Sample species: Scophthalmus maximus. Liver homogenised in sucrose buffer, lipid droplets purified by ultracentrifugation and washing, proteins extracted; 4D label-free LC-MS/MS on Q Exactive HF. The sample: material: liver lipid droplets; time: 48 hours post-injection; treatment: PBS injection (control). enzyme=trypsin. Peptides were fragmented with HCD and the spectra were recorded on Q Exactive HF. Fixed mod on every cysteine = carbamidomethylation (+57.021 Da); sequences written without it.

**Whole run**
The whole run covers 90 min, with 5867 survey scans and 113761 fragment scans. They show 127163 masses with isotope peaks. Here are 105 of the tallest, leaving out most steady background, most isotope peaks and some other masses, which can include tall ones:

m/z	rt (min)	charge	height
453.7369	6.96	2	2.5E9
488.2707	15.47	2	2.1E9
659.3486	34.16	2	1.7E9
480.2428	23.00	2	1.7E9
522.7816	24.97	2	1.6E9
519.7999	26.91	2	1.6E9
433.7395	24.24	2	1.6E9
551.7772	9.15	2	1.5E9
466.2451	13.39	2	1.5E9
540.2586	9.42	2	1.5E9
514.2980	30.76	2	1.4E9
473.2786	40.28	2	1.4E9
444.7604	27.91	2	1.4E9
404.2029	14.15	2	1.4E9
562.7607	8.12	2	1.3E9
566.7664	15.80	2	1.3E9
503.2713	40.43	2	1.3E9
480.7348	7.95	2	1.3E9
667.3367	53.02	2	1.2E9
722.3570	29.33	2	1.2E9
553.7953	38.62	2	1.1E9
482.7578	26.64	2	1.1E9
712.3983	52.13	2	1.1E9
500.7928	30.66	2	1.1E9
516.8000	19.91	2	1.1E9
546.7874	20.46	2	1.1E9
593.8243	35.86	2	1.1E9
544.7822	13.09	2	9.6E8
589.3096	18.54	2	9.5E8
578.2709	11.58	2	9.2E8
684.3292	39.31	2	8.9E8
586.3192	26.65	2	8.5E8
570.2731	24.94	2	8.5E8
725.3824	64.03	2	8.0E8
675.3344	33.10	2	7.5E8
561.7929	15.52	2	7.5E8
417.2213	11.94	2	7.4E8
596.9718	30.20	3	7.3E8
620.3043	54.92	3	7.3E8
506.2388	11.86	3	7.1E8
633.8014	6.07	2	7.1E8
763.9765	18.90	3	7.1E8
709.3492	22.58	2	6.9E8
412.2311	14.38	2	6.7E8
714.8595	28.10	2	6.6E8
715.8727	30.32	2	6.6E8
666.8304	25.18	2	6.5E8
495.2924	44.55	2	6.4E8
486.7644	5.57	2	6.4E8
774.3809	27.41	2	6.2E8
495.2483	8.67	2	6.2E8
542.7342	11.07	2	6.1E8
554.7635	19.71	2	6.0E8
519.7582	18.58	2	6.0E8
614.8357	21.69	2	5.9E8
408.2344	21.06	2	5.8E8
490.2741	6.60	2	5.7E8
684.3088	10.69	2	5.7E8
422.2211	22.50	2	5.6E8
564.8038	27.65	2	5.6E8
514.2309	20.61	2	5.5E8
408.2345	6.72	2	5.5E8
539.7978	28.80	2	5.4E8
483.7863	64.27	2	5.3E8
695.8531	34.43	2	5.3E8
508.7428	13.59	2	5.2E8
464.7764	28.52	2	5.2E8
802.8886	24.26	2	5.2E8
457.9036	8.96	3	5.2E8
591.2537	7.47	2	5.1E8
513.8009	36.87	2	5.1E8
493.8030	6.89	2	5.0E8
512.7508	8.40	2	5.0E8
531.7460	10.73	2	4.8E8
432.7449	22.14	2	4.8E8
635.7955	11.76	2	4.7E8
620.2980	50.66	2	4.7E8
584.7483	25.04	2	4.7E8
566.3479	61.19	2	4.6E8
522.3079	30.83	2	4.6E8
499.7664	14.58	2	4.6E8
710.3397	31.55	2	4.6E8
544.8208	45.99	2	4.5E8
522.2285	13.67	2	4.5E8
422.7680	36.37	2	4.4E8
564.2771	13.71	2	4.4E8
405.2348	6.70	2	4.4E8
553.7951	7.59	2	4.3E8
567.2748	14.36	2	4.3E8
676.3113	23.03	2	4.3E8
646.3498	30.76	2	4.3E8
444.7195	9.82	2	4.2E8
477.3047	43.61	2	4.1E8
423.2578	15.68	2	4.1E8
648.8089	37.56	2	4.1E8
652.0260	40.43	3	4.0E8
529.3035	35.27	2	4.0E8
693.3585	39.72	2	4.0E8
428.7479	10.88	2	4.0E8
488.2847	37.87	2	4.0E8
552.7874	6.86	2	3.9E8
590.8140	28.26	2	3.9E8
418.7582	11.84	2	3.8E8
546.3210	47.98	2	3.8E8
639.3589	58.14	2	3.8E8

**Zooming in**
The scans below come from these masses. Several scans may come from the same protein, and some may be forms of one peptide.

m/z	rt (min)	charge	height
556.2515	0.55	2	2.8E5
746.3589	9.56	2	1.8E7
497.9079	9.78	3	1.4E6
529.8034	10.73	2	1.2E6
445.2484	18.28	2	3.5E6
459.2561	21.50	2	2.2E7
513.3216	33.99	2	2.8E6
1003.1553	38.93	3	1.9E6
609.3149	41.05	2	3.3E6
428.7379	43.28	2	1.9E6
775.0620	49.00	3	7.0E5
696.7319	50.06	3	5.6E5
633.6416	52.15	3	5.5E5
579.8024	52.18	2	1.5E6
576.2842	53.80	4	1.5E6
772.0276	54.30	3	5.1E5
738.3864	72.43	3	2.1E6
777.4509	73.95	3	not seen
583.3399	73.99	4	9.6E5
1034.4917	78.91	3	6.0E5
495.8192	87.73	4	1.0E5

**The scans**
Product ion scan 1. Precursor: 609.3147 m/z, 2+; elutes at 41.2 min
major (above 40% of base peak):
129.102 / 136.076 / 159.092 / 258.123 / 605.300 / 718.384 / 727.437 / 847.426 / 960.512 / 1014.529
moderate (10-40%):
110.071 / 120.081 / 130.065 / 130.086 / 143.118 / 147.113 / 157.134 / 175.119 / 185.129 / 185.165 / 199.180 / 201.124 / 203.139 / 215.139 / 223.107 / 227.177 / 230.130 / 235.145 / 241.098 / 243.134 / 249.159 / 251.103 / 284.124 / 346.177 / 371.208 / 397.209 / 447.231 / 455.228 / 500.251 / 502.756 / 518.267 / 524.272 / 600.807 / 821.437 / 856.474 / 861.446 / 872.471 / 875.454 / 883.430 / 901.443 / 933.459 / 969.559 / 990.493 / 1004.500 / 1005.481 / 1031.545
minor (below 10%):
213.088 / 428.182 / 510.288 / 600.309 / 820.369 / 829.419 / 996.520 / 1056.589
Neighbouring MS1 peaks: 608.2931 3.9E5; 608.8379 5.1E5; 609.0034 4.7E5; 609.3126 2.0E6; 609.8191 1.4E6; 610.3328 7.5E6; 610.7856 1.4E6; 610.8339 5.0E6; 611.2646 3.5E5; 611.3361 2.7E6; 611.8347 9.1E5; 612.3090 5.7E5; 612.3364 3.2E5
Fragment ions: 175.12 -> y1 | 447.23 -> y4 | 518.27 -> y5 | 605.30 -> y6 | 718.38 -> y7 | 847.43 -> y8 | 960.51 -> y9 | 1031.55 -> y10 | 258.12 -> b2 | 371.21 -> b3 | 500.25 -> b4 | 829.42 -> y8-18 | 1014.53 -> y10-17 | 230.13 -> a2 | 600.31 -> prec-18(2+) | 600.81 -> prec-17(2+) | 157.13 -> int(AL-28) | 185.13 -> int(AL) | 201.12 -> int(LS) | 215.14 -> int(LE-28) | 243.13 -> int(LE) | 159.09 -> immonium W
Peptide call: WALELSAGNTR
P(correct): 99%
Protein: ER membrane protein complex subunit 4 (emc4, A0A8D3AU58)

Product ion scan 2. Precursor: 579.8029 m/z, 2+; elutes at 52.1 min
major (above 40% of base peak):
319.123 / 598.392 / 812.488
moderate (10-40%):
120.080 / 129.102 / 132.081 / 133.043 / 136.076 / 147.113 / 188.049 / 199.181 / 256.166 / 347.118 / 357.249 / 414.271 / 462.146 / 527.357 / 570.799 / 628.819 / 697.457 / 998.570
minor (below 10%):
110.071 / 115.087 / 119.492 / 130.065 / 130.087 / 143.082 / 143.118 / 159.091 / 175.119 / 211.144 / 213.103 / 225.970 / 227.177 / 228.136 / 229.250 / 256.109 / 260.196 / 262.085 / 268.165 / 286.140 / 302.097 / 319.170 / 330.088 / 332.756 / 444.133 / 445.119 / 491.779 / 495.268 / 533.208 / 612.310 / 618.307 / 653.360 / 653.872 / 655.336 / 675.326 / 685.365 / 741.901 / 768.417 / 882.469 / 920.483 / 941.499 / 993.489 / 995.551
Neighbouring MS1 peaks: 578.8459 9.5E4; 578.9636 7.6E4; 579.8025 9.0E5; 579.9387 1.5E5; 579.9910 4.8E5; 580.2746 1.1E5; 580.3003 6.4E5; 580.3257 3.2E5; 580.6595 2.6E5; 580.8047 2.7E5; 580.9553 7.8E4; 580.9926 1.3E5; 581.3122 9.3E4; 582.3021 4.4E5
Fragment ions: 147.11 -> y1 | 260.20 -> y2 | 357.25 -> y3 | 414.27 -> y4 | 527.36 -> y5 | 598.39 -> y6 | 697.46 -> y7 | 812.49 -> y8 | 998.57 -> y9 | 347.12 -> b2 | 462.15 -> b3 | 129.10 -> y1-18 | 130.09 -> y1-17 | 444.13 -> b3-18 | 133.04 -> a1 | 319.12 -> a2 | 570.80 -> prec-18(2+) | 211.14 -> int(PL) | 268.17 -> int(LGP) | 286.14 -> int(DVA) | 159.09 -> immonium W
Peptide call: CWDVALGPLK
P(correct): 99%
Protein: ER membrane protein complex subunit 4 (emc4, A0A8D3AU58)

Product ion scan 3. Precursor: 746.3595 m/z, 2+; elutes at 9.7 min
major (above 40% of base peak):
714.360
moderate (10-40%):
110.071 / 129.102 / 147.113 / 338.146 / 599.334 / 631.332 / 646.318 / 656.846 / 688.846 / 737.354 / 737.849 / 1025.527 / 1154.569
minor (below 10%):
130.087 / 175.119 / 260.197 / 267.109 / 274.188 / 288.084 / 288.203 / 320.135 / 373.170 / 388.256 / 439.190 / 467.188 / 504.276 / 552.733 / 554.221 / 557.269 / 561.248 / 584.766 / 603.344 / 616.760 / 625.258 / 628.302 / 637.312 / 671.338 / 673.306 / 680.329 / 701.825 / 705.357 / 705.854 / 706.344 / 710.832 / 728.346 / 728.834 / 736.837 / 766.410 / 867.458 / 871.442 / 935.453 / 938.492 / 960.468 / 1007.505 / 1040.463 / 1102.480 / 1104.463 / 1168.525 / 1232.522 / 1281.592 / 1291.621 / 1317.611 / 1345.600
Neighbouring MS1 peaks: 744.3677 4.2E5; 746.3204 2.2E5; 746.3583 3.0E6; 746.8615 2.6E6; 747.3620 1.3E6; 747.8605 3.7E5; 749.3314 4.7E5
Fragment ions: 175.12 -> y1 | 274.19 -> y2 | 504.28 -> y4 | 603.34 -> y5 | 766.41 -> y6 | 867.46 -> y7 | 938.49 -> y8 | 1025.53 -> y9 | 1154.57 -> y10 | 1291.62 -> y11 | 646.32 -> y11(2+) | 710.83 -> y12(2+) | 338.15 -> b3 | 467.19 -> b4 | 554.22 -> b5 | 625.26 -> b6 | 637.31 -> y11-18(2+) | 320.14 -> b3-18 | 439.19 -> a4 | 737.35 -> prec-18(2+) | 737.85 -> prec-17(2+) | 110.07 -> immonium H
Peptide call: AEHESATYVTEVR
P(correct): 99%
Protein: Kinectin 1 (KTN1, A0A8D2ZPF6)

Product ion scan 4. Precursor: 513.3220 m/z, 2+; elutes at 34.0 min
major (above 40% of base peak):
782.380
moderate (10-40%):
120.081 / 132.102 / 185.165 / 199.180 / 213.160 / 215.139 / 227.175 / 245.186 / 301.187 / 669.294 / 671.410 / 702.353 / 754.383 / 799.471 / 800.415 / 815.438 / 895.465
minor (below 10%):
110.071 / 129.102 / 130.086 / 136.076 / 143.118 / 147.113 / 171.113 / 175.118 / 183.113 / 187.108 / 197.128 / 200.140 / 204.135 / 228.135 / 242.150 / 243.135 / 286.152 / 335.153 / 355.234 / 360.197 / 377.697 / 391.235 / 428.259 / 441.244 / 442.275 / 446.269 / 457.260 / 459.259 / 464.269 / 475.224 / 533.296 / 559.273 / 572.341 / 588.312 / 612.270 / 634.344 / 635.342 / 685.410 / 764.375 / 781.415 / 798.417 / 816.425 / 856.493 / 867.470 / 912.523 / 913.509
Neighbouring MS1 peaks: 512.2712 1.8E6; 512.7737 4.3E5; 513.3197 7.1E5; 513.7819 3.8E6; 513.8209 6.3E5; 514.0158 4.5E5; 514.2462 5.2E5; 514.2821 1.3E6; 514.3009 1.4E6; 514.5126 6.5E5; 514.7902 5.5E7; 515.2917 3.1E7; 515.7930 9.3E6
Fragment ions: 147.11 -> y1 | 204.14 -> y2 | 301.19 -> y3 | 459.26 -> y5 | 572.34 -> y6 | 671.41 -> y7 | 799.47 -> y8 | 227.18 -> b2 | 355.23 -> b3 | 129.10 -> y1-18 | 130.09 -> y1-17 | 187.11 -> y2-17 | 441.24 -> y5-18 | 391.24 -> y8-18(2+) | 199.18 -> a2
Peptide call: LLQVLGTPGK
P(correct): 99%
Protein: NHL repeat-containing protein 3 (LOC118288122, A0A8D3CJH2)

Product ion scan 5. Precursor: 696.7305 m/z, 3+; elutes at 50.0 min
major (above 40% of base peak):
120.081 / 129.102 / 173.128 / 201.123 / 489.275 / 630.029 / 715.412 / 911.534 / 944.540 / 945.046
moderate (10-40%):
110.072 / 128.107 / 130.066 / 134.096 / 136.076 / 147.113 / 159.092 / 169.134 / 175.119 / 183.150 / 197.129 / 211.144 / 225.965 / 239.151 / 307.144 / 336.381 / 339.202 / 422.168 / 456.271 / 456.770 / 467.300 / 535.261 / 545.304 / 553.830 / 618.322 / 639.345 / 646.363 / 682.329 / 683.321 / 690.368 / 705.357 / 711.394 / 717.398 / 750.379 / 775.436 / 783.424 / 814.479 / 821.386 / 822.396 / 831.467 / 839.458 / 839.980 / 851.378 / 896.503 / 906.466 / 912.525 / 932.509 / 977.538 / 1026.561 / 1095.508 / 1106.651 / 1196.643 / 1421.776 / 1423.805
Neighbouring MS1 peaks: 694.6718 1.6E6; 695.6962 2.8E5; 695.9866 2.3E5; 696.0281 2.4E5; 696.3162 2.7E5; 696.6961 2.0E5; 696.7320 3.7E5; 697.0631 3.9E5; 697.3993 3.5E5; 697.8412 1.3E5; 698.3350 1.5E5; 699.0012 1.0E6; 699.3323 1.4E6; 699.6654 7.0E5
Fragment ions: 175.12 -> y1 | 545.30 -> y4 | 715.41 -> y6 | 814.48 -> y7 | 911.53 -> y8 | 456.27 -> y8(2+) | 1026.56 -> y9 | 1421.78 -> y13 | 711.39 -> y13(2+) | 775.44 -> y14(2+) | 839.46 -> y15(2+) | 944.54 -> y17(2+) | 630.03 -> y17(3+) | 201.12 -> b2 | 932.51 -> b9-17 | 173.13 -> a2 | 339.20 -> int(PIQ) | 467.30 -> int(PIQK) | 456.77 -> y8(2+)+i | 945.05 -> y17(2+)+i
Peptide call: VTPIQKPQGLDPVGILQER
P(correct): 99%
Protein: Putative global transcription activator SNF2L2-like (SMAX5B_019318, A0A2U9BUP8)

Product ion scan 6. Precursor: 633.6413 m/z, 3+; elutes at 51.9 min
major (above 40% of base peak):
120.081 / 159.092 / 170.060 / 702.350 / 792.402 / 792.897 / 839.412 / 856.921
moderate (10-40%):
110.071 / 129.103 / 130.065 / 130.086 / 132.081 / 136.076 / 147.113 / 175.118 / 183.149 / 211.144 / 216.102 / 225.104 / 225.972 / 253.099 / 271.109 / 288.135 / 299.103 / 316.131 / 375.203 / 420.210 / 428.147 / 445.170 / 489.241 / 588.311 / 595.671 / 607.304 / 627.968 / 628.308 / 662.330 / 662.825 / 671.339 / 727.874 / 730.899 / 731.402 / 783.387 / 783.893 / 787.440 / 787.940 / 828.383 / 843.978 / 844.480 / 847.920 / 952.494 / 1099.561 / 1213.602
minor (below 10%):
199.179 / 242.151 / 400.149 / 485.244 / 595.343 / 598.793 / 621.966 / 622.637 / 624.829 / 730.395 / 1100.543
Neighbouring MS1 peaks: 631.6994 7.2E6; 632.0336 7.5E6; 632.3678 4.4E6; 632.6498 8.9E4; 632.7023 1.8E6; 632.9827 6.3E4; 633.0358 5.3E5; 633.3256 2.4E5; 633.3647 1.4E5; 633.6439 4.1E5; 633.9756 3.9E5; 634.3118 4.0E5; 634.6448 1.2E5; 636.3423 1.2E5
Fragment ions: 175.12 -> y1 | 375.20 -> y3 | 489.24 -> y4 | 588.31 -> y5 | 702.35 -> y6 | 839.41 -> y7 | 420.21 -> y7(2+) | 952.49 -> y8 | 1099.56 -> y9 | 1213.60 -> y10 | 607.30 -> y10(2+) | 671.34 -> y11(2+) | 727.87 -> y12(2+) | 792.40 -> y13(2+) | 856.92 -> y14(2+) | 316.13 -> b2 | 445.17 -> b3 | 598.79 -> y10-17(2+) | 662.33 -> y11-18(2+) | 662.83 -> y11-17(2+) | 783.39 -> y13-18(2+) | 783.89 -> y13-17(2+) | 847.92 -> y14-18(2+) | 288.14 -> a2 | 627.97 -> prec-17(3+) | 242.15 -> int(LQ) | 110.07 -> immonium H | 120.08 -> immonium F | 159.09 -> immonium W | 628.31 -> prec-17(3+)+i | 792.90 -> y13(2+)+i
Peptide call: WEELQNFLHNVNAER
P(correct): 99%
Protein: Kinectin 1 (KTN1, A0A8D2ZPF6)

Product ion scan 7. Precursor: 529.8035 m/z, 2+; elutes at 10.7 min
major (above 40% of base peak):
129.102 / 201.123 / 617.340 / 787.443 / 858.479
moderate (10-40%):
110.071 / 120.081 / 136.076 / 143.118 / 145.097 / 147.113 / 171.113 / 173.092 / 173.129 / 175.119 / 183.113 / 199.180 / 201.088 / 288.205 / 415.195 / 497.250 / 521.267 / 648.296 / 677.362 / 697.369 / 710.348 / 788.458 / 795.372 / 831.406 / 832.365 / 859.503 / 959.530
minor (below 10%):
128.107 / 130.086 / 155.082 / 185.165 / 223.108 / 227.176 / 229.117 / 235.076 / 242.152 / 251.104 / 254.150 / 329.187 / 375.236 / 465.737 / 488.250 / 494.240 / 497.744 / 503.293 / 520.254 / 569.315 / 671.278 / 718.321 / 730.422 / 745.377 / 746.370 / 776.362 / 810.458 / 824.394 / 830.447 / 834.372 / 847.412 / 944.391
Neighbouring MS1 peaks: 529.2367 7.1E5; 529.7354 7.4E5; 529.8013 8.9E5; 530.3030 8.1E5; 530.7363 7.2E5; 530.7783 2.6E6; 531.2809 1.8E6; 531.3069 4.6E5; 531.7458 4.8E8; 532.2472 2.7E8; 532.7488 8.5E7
Fragment ions: 175.12 -> y1 | 375.24 -> y3 | 503.29 -> y4 | 617.34 -> y5 | 730.42 -> y6 | 787.44 -> y7 | 858.48 -> y8 | 959.53 -> y9 | 201.12 -> b2 | 329.19 -> b4 | 183.11 -> b2-18 | 254.15 -> b3-18 | 173.13 -> a2 | 242.15 -> int(AGL)
Peptide call: VTAGLNQTVR
P(correct): 99%
Protein: Kinectin 1 (KTN1, A0A8D2ZPF6)

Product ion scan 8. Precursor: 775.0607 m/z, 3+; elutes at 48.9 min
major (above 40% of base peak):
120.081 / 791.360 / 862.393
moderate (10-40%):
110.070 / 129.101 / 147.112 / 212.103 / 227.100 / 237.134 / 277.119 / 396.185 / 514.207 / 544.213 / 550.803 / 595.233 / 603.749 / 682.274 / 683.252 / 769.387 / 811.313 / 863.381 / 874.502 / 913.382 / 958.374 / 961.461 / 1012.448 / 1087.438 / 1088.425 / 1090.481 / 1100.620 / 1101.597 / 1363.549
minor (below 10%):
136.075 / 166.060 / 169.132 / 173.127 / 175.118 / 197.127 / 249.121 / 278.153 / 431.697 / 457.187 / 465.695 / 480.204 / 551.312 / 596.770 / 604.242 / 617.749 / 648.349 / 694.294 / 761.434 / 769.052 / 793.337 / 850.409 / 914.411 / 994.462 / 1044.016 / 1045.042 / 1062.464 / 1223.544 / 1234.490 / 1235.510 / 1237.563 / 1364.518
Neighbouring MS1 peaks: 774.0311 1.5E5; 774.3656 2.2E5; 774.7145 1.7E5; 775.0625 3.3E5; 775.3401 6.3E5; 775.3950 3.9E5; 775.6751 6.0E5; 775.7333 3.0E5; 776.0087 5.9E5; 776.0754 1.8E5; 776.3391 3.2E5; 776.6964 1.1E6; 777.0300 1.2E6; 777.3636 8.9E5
Fragment ions: 147.11 -> y1 | 648.35 -> y6 | 761.43 -> y7 | 874.50 -> y8 | 1100.62 -> y10 | 550.80 -> y10(2+) | 604.24 -> b5 | 913.38 -> b8 | 457.19 -> b8(2+) | 1012.45 -> b9 | 1223.54 -> b11 | 129.10 -> y1-18 | 603.75 -> b11-17(2+) | 769.05 -> prec-18(3+) | 769.39 -> prec-17(3+) | 110.07 -> immonium H
Peptide call: MEQQSHTAVPNPELLTALSEK
P(correct): 90%
Protein: Kinectin 1 (KTN1, A0A8D2ZPF6)

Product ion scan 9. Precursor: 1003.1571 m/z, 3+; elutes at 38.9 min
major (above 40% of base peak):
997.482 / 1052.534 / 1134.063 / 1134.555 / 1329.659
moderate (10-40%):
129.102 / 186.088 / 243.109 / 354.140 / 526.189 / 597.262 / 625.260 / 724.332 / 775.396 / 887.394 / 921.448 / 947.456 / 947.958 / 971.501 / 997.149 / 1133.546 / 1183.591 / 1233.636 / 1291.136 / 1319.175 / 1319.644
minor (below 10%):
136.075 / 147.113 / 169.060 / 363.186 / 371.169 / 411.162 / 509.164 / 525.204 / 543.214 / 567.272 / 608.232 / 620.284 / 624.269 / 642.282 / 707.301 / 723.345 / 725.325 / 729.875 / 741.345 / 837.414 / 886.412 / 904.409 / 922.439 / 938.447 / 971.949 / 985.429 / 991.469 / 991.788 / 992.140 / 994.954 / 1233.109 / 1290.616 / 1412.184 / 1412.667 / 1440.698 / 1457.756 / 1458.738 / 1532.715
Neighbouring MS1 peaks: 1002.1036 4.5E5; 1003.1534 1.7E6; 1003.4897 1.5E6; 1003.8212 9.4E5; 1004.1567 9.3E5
Fragment ions: 147.11 -> y1 | 363.19 -> y3 | 620.28 -> y5 | 921.45 -> y8 | 1133.55 -> y10 | 567.27 -> y10(2+) | 1329.66 -> y12 | 1457.76 -> y13 | 837.41 -> y15(2+) | 947.46 -> y17(2+) | 1052.53 -> y19(2+) | 1134.06 -> y20(2+) | 1183.59 -> y21(2+) | 1233.11 -> y22(2+) | 1290.62 -> y23(2+) | 1319.18 -> y24(2+) | 186.09 -> b2 | 243.11 -> b3 | 371.17 -> b4 | 543.21 -> b6 | 642.28 -> b7 | 741.35 -> b8 | 904.41 -> b9 | 129.10 -> y1-18 | 1440.70 -> y13-17 | 938.45 -> y17-18(2+) | 169.06 -> b2-17 | 354.14 -> b4-17 | 411.16 -> b5-17 | 525.20 -> b6-18 | 526.19 -> b6-17 | 624.27 -> b7-18 | 625.26 -> b7-17 | 723.35 -> b8-18 | 724.33 -> b8-17 | 886.41 -> b9-18 | 887.39 -> b9-17 | 1532.72 -> b15-18 | 997.15 -> prec-18(3+) | 997.48 -> prec-17(3+) | 136.08 -> immonium Y | 947.96 -> y17(2+)+i | 1134.56 -> y20(2+)+i
Peptide call: QGGQGDVVYPIGYSEKPVPDTSIQETDK
P(correct): 99%
Protein: ER membrane protein complex subunit 4 (emc4, A0A8D3AU58)

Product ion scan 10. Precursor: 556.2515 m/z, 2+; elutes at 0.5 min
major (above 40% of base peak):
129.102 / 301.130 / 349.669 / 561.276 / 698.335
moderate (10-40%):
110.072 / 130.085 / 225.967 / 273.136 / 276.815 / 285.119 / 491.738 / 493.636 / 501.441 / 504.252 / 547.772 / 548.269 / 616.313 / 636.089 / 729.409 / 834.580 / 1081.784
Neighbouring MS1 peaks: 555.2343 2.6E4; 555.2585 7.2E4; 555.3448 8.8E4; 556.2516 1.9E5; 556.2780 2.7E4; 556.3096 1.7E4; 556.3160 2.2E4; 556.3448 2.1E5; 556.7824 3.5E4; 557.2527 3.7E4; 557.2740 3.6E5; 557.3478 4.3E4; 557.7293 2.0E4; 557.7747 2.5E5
Fragment ions: -
Peptide call: no peptide assigned

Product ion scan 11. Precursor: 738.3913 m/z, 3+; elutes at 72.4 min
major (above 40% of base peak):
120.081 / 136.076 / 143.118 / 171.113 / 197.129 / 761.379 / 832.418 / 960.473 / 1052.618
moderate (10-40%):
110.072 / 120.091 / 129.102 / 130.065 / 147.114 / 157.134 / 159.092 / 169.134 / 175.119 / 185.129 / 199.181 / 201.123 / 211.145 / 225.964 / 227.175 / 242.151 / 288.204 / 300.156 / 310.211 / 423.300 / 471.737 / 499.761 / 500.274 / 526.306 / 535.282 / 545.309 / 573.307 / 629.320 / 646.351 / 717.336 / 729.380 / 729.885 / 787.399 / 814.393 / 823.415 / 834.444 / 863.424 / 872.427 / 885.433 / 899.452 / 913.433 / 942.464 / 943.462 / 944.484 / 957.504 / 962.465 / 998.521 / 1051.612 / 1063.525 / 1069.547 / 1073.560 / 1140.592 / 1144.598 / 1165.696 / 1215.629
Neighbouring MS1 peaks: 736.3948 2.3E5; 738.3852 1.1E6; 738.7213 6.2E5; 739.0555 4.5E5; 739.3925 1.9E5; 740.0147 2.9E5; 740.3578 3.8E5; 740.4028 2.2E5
Fragment ions: 175.12 -> y1 | 288.20 -> y2 | 545.31 -> y4 | 646.35 -> y5 | 761.38 -> y6 | 832.42 -> y7 | 960.47 -> y8 | 1073.56 -> y9 | 1144.60 -> y10 | 1215.63 -> y11 | 957.50 -> y17(2+) | 171.11 -> b2 | 300.16 -> b3 | 500.27 -> b5 | 629.32 -> b6 | 885.43 -> b8 | 998.52 -> b9 | 1069.55 -> b10 | 1140.59 -> b11 | 942.46 -> y8-18 | 471.74 -> y8-18(2+) | 143.12 -> a2 | 157.13 -> int(LA-28) | 185.13 -> int(LA) | 201.12 -> int(SL) | 242.15 -> int(QL)
Peptide call: AVESLEQQLAALQADTEQLR
P(correct): 90%
Protein: Kinectin 1 (KTN1, A0A8D2ZPF6)

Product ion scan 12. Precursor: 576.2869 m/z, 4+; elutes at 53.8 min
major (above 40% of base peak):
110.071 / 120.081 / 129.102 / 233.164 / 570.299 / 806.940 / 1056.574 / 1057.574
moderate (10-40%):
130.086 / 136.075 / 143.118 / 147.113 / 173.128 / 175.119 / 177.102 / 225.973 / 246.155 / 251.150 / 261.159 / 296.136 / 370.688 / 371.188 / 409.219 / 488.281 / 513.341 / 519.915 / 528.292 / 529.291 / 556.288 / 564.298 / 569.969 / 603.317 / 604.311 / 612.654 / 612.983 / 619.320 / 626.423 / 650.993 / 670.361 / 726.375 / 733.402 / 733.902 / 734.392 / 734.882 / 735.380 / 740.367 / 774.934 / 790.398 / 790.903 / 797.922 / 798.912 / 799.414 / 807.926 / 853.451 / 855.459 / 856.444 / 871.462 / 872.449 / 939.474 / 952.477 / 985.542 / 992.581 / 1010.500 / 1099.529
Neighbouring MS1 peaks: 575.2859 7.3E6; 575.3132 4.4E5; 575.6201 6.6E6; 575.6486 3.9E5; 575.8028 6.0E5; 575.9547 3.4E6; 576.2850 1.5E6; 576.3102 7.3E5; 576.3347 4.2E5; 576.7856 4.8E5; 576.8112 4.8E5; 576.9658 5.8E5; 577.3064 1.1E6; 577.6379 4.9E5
Fragment ions: -
Peptide call: none found

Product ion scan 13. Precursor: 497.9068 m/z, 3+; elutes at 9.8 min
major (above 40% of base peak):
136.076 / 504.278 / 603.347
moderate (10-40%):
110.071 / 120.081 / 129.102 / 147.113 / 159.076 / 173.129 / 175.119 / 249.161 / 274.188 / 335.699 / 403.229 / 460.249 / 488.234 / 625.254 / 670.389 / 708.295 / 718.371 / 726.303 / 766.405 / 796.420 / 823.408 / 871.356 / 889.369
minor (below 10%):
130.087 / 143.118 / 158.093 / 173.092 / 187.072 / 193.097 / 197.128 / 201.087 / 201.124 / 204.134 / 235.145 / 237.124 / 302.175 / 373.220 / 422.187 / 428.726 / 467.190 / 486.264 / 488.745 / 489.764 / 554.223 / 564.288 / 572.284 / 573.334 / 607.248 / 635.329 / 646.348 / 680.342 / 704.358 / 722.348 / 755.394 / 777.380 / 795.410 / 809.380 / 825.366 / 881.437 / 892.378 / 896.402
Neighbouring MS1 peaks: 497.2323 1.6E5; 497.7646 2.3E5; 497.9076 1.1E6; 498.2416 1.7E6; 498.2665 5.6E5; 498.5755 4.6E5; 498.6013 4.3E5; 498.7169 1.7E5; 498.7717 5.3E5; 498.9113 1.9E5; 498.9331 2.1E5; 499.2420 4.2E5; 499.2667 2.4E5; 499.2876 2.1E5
The same neutral mass as scan 3, in a different charge state and at about the same time. Recurring here: that scan's b4, b5, b6, y1, y2, y4, y5 and y6.
Fragment ions: 175.12 -> y1 | 274.19 -> y2 | 403.23 -> y3 | 504.28 -> y4 | 603.35 -> y5 | 302.18 -> y5(2+) | 766.41 -> y6 | 201.09 -> b2 | 467.19 -> b4 | 554.22 -> b5 | 625.25 -> b6 | 726.30 -> b7 | 889.37 -> b8 | 158.09 -> y1-17 | 486.26 -> y4-18 | 607.25 -> b6-18 | 708.30 -> b7-18 | 871.36 -> b8-18 | 173.09 -> a2 | 159.08 -> int(SA) | 173.13 -> int(VT-28) | 201.12 -> int(VT) | 110.07 -> immonium H | 136.08 -> immonium Y
Peptide call: AEHESATYVTEVR
P(correct): 99%
Protein: Kinectin 1 (KTN1, A0A8D2ZPF6)

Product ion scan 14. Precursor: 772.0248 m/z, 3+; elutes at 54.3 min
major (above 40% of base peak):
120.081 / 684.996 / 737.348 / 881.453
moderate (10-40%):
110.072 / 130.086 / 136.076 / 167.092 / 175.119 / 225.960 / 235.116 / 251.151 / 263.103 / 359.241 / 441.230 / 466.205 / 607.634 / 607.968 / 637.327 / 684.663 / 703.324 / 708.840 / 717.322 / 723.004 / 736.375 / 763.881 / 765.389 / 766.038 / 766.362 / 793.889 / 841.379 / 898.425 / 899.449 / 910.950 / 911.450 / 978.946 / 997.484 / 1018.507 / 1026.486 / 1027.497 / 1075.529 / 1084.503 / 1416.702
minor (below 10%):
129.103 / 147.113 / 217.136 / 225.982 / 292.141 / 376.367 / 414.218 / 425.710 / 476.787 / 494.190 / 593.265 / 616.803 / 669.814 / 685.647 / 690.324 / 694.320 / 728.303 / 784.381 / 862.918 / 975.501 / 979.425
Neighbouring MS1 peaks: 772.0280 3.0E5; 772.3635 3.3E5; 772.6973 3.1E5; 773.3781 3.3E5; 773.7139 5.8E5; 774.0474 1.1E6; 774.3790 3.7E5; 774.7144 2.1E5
Fragment ions: -
Peptide call: not identified

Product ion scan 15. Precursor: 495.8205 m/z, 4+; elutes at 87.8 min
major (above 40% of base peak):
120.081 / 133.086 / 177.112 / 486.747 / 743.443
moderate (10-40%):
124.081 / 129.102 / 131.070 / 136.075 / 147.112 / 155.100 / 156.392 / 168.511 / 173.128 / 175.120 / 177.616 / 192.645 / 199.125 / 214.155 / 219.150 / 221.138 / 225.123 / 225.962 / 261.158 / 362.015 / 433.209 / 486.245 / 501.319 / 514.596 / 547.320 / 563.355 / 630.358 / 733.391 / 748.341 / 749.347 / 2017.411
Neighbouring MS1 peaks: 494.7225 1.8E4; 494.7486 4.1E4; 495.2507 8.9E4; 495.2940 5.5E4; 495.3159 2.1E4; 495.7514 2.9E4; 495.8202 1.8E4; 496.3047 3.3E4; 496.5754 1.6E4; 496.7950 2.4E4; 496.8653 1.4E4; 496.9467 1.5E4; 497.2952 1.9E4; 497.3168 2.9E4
Fragment ions: -
Peptide call: no confident match

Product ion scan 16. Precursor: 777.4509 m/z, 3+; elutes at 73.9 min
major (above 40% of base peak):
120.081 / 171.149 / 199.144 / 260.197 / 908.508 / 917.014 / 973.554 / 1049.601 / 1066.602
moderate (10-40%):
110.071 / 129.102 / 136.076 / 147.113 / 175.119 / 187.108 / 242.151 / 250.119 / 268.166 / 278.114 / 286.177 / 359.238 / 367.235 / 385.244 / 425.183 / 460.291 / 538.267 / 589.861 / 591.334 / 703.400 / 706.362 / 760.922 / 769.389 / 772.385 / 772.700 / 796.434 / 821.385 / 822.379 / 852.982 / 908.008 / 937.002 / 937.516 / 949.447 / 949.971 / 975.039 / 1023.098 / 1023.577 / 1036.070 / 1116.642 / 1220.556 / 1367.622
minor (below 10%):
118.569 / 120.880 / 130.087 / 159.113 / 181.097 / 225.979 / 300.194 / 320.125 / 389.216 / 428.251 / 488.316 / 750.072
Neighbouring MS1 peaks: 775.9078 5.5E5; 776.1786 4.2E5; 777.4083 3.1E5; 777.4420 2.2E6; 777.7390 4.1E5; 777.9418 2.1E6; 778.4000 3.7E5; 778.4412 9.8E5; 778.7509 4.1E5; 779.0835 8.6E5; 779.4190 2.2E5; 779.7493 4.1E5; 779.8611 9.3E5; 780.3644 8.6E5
Fragment ions: 147.11 -> y1 | 260.20 -> y2 | 488.32 -> y4 | 1049.60 -> y9 | 703.40 -> y12(2+) | 760.92 -> y13(2+) | 796.43 -> y14(2+) | 852.98 -> y15(2+) | 917.01 -> y16(2+) | 973.55 -> y17(2+) | 1023.10 -> y18(2+) | 1066.60 -> y19(2+) | 199.14 -> b2 | 286.18 -> b3 | 385.24 -> b4 | 1036.07 -> b19(2+) | 129.10 -> y1-18 | 130.09 -> y1-17 | 908.01 -> y16-18(2+) | 268.17 -> b3-18 | 367.24 -> b4-18 | 908.51 -> b9-17 | 171.15 -> a2 | 159.11 -> int(VS-28) | 187.11 -> int(VS) | 242.15 -> int(IQ) | 300.19 -> int(SVI) | 428.25 -> int(SVIQ) | 110.07 -> immonium H
Peptide call: VVSVIQLADEVKPHLVDLDLK
P(correct): 99%
Protein: NHL repeat-containing protein 3 (LOC118288122, A0A8D3CJH2)

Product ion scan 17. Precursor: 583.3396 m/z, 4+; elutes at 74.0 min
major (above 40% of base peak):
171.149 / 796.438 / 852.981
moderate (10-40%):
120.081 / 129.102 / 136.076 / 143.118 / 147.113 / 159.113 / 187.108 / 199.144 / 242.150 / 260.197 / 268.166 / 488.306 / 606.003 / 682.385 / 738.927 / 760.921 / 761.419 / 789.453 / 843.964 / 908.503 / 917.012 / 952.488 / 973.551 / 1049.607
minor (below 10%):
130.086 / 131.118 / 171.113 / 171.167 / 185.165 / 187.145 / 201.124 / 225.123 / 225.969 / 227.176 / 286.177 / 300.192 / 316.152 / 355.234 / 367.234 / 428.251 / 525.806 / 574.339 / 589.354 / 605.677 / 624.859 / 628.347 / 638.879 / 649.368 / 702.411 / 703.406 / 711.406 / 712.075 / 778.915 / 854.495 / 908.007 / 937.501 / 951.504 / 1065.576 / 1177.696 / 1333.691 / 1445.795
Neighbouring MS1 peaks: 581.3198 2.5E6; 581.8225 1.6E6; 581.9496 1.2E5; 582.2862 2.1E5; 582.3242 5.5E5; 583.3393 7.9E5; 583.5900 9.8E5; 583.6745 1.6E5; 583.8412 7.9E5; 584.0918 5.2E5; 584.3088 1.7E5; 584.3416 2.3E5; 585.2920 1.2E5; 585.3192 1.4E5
Same neutral mass as scan 16, at another charge and at about the same time. The peaks in common include that scan's y4, y9, y12(2+), y13(2+), y14(2+), y15(2+), y16(2+) and y17(2+).
Fragment ions: 147.11 -> y1 | 260.20 -> y2 | 488.31 -> y4 | 702.41 -> y6 | 1049.61 -> y9 | 1177.70 -> y10 | 589.35 -> y10(2+) | 638.88 -> y11(2+) | 703.41 -> y12(2+) | 760.92 -> y13(2+) | 796.44 -> y14(2+) | 852.98 -> y15(2+) | 917.01 -> y16(2+) | 973.55 -> y17(2+) | 649.37 -> y17(3+) | 682.39 -> y18(3+) | 711.41 -> y19(3+) | 199.14 -> b2 | 286.18 -> b3 | 129.10 -> y1-18 | 130.09 -> y1-17 | 843.96 -> y15-18(2+) | 908.01 -> y16-18(2+) | 268.17 -> b3-18 | 367.23 -> b4-18 | 908.50 -> b9-17 | 171.15 -> a2 | 159.11 -> int(VS-28) | 187.11 -> int(VS) | 242.15 -> int(IQ) | 300.19 -> int(SVI) | 355.23 -> int(IQL) | 428.25 -> int(SVIQ) | 761.42 -> y13(2+)+i
Peptide call: VVSVIQLADEVKPHLVDLDLK
P(correct): 99%
Protein: NHL repeat-containing protein 3 (LOC118288122, A0A8D3CJH2)

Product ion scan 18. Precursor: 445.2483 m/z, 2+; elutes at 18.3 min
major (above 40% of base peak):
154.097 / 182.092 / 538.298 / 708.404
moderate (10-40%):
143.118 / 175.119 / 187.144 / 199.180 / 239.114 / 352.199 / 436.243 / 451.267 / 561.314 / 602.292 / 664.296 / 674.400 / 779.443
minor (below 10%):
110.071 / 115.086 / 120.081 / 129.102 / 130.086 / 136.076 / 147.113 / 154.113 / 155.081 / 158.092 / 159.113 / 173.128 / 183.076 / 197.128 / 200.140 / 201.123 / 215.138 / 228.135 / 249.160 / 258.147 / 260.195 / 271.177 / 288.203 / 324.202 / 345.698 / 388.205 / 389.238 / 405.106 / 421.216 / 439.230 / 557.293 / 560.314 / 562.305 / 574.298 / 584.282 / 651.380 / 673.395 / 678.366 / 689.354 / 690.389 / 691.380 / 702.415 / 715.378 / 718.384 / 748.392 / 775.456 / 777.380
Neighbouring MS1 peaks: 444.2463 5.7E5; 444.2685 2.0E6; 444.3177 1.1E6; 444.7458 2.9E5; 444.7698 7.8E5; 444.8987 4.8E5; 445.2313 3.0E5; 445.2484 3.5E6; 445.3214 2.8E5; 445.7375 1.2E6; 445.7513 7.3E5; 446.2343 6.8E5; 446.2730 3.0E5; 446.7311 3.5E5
Fragment ions: 175.12 -> y1 | 288.20 -> y2 | 451.27 -> y3 | 538.30 -> y4 | 651.38 -> y5 | 239.11 -> b2 | 352.20 -> b3 | 439.23 -> b4 | 602.29 -> b5 | 715.38 -> b6 | 158.09 -> y1-17 | 271.18 -> y2-17 | 421.22 -> b4-18 | 584.28 -> b5-18 | 324.20 -> a3 | 574.30 -> a5 | 436.24 -> prec-18(2+) | 110.07 -> immonium H | 136.08 -> immonium Y
Peptide call: THISYIR
P(correct): 95%
Protein: NHL repeat-containing protein 3 (LOC118288122, A0A8D3CJH2)

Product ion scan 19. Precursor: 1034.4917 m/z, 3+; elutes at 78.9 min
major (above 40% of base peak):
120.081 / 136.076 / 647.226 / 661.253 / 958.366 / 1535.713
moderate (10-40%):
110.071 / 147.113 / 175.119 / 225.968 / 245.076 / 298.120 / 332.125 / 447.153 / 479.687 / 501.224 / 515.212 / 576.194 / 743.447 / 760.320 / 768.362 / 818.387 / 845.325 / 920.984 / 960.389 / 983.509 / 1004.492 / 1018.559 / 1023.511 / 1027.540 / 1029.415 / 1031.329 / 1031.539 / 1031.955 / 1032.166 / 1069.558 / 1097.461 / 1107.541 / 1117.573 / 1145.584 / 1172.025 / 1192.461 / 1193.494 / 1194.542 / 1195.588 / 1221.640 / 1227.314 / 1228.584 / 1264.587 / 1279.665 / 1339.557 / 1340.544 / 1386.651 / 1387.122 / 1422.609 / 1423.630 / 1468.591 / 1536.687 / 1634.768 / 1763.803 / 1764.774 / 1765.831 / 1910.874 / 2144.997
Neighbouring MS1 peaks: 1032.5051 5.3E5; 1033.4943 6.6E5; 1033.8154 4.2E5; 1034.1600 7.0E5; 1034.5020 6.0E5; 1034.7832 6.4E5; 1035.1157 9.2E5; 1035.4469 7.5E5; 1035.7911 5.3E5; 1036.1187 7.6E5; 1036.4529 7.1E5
Fragment ions: -
Peptide call: none found

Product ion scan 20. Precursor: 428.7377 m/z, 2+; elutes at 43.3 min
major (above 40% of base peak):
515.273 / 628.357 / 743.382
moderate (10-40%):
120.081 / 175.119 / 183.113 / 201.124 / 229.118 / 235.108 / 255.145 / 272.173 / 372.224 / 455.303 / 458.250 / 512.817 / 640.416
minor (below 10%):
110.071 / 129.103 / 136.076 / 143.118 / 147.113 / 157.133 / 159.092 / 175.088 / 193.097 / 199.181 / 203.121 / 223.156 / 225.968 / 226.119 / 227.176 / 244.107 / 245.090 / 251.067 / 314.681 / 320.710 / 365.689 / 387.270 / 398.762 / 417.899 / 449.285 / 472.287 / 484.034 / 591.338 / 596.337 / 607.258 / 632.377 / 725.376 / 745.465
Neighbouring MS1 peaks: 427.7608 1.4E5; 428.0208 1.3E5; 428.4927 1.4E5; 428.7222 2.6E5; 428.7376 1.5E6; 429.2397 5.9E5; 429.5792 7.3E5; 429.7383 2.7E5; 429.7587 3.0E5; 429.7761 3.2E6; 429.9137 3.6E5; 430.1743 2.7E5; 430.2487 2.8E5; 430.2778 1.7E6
Fragment ions: 175.12 -> y1 | 272.17 -> y2 | 458.25 -> y3 | 515.27 -> y4 | 628.36 -> y5 | 314.68 -> y5(2+) | 743.38 -> y6 | 229.12 -> b2 | 255.15 -> y2-17 | 725.38 -> y6-18 | 201.12 -> a2 | 244.11 -> int(GW) | 159.09 -> immonium W
Peptide call: LDLGWPR
P(correct): 99%
Protein: NHL repeat-containing protein 3 (LOC118288122, A0A8D3CJH2)

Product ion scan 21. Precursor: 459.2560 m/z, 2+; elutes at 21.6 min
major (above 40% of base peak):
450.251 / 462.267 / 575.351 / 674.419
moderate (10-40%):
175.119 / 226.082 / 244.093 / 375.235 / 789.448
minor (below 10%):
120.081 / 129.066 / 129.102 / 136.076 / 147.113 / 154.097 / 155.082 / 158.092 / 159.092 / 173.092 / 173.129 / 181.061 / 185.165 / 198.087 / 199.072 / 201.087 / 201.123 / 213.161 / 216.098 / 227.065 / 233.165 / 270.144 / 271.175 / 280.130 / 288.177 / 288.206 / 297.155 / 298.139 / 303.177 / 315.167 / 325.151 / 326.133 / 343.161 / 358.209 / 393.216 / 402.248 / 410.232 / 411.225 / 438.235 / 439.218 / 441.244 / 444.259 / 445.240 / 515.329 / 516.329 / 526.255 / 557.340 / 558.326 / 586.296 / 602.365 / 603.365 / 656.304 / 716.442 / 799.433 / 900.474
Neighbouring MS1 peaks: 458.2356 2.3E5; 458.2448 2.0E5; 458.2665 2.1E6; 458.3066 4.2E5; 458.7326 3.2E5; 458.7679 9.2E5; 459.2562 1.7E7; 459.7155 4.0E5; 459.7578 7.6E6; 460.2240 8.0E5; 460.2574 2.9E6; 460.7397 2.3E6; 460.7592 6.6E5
Fragment ions: 175.12 -> y1 | 288.21 -> y2 | 375.24 -> y3 | 462.27 -> y4 | 575.35 -> y5 | 288.18 -> y5(2+) | 674.42 -> y6 | 789.45 -> y7 | 244.09 -> b2 | 343.16 -> b3 | 158.09 -> y1-17 | 271.18 -> y2-17 | 358.21 -> y3-17 | 444.26 -> y4-18 | 445.24 -> y4-17 | 557.34 -> y5-18 | 558.33 -> y5-17 | 226.08 -> b2-18 | 227.07 -> b2-17 | 325.15 -> b3-18 | 326.13 -> b3-17 | 438.24 -> b4-18 | 439.22 -> b4-17 | 526.26 -> b5-17 | 216.10 -> a2 | 315.17 -> a3 | 450.25 -> prec-18(2+) | 173.13 -> int(IS-28) | 185.17 -> int(VI-28) | 201.12 -> int(IS) | 213.16 -> int(VI)
Peptide call: QDVISSLR
P(correct): 99%
Protein: Zinc finger and BTB domain-containing protein 5-like (F2P81_007614, A0A6A4T3E8)

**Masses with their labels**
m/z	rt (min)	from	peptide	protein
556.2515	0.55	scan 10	unknown	-
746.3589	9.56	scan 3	AEHESATYVTEVR	KTN1
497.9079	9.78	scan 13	AEHESATYVTEVR	KTN1
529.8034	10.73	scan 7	VTAGLNQTVR	KTN1
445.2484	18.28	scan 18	THISYIR	NHL repeat-containing protein 3 (A0A8D3CJH2)
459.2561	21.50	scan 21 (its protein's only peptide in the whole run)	QDVISSLR	Zinc finger and BTB domain-containing protein 5-like (A0A6A4T3E8) (rests on one peptide)
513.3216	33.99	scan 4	LLQVLGTPGK	NHL repeat-containing protein 3 (A0A8D3CJH2)
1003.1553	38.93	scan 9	QGGQGDVVYPIGYSEKPVPDTSIQETDK	emc4
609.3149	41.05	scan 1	WALELSAGNTR	emc4
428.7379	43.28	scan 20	LDLGWPR	NHL repeat-containing protein 3 (A0A8D3CJH2)
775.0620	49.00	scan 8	MEQQSHTAVPNPELLTALSEK	KTN1
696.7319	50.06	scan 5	VTPIQKPQGLDPVGILQER	Putative global transcription activator SNF2L2-like (A0A2U9BUP8)
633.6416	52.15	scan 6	WEELQNFLHNVNAER	KTN1
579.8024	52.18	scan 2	CWDVALGPLK	emc4
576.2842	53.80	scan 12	unknown	-
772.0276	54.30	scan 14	unknown	-
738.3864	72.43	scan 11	AVESLEQQLAALQADTEQLR	KTN1
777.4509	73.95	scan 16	VVSVIQLADEVKPHLVDLDLK	NHL repeat-containing protein 3 (A0A8D3CJH2)
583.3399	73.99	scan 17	VVSVIQLADEVKPHLVDLDLK	NHL repeat-containing protein 3 (A0A8D3CJH2)
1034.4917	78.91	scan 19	unknown	-
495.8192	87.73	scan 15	unknown	-

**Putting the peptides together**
- Scans 1, 2 and 9: 3 peptides of ER membrane protein complex subunit 4 (emc4, A0A8D3AU58). These scans cover residues 26-36, 42-69 and 76-85 of its 202 residues.
- Scans 3, 6, 7, 8, 11 and 13: 5 peptides of Kinectin 1 (KTN1, A0A8D2ZPF6). These scans cover residues 548-562, 835-854, 901-921, 1134-1146 and 1244-1253 of its 1281 residues.
- Scans 4, 16, 17, 18 and 20: 4 peptides of NHL repeat-containing protein 3 (LOC118288122, A0A8D3CJH2). These scans cover residues 60-66, 178-184, 276-285 and 430-450 of its 481 residues.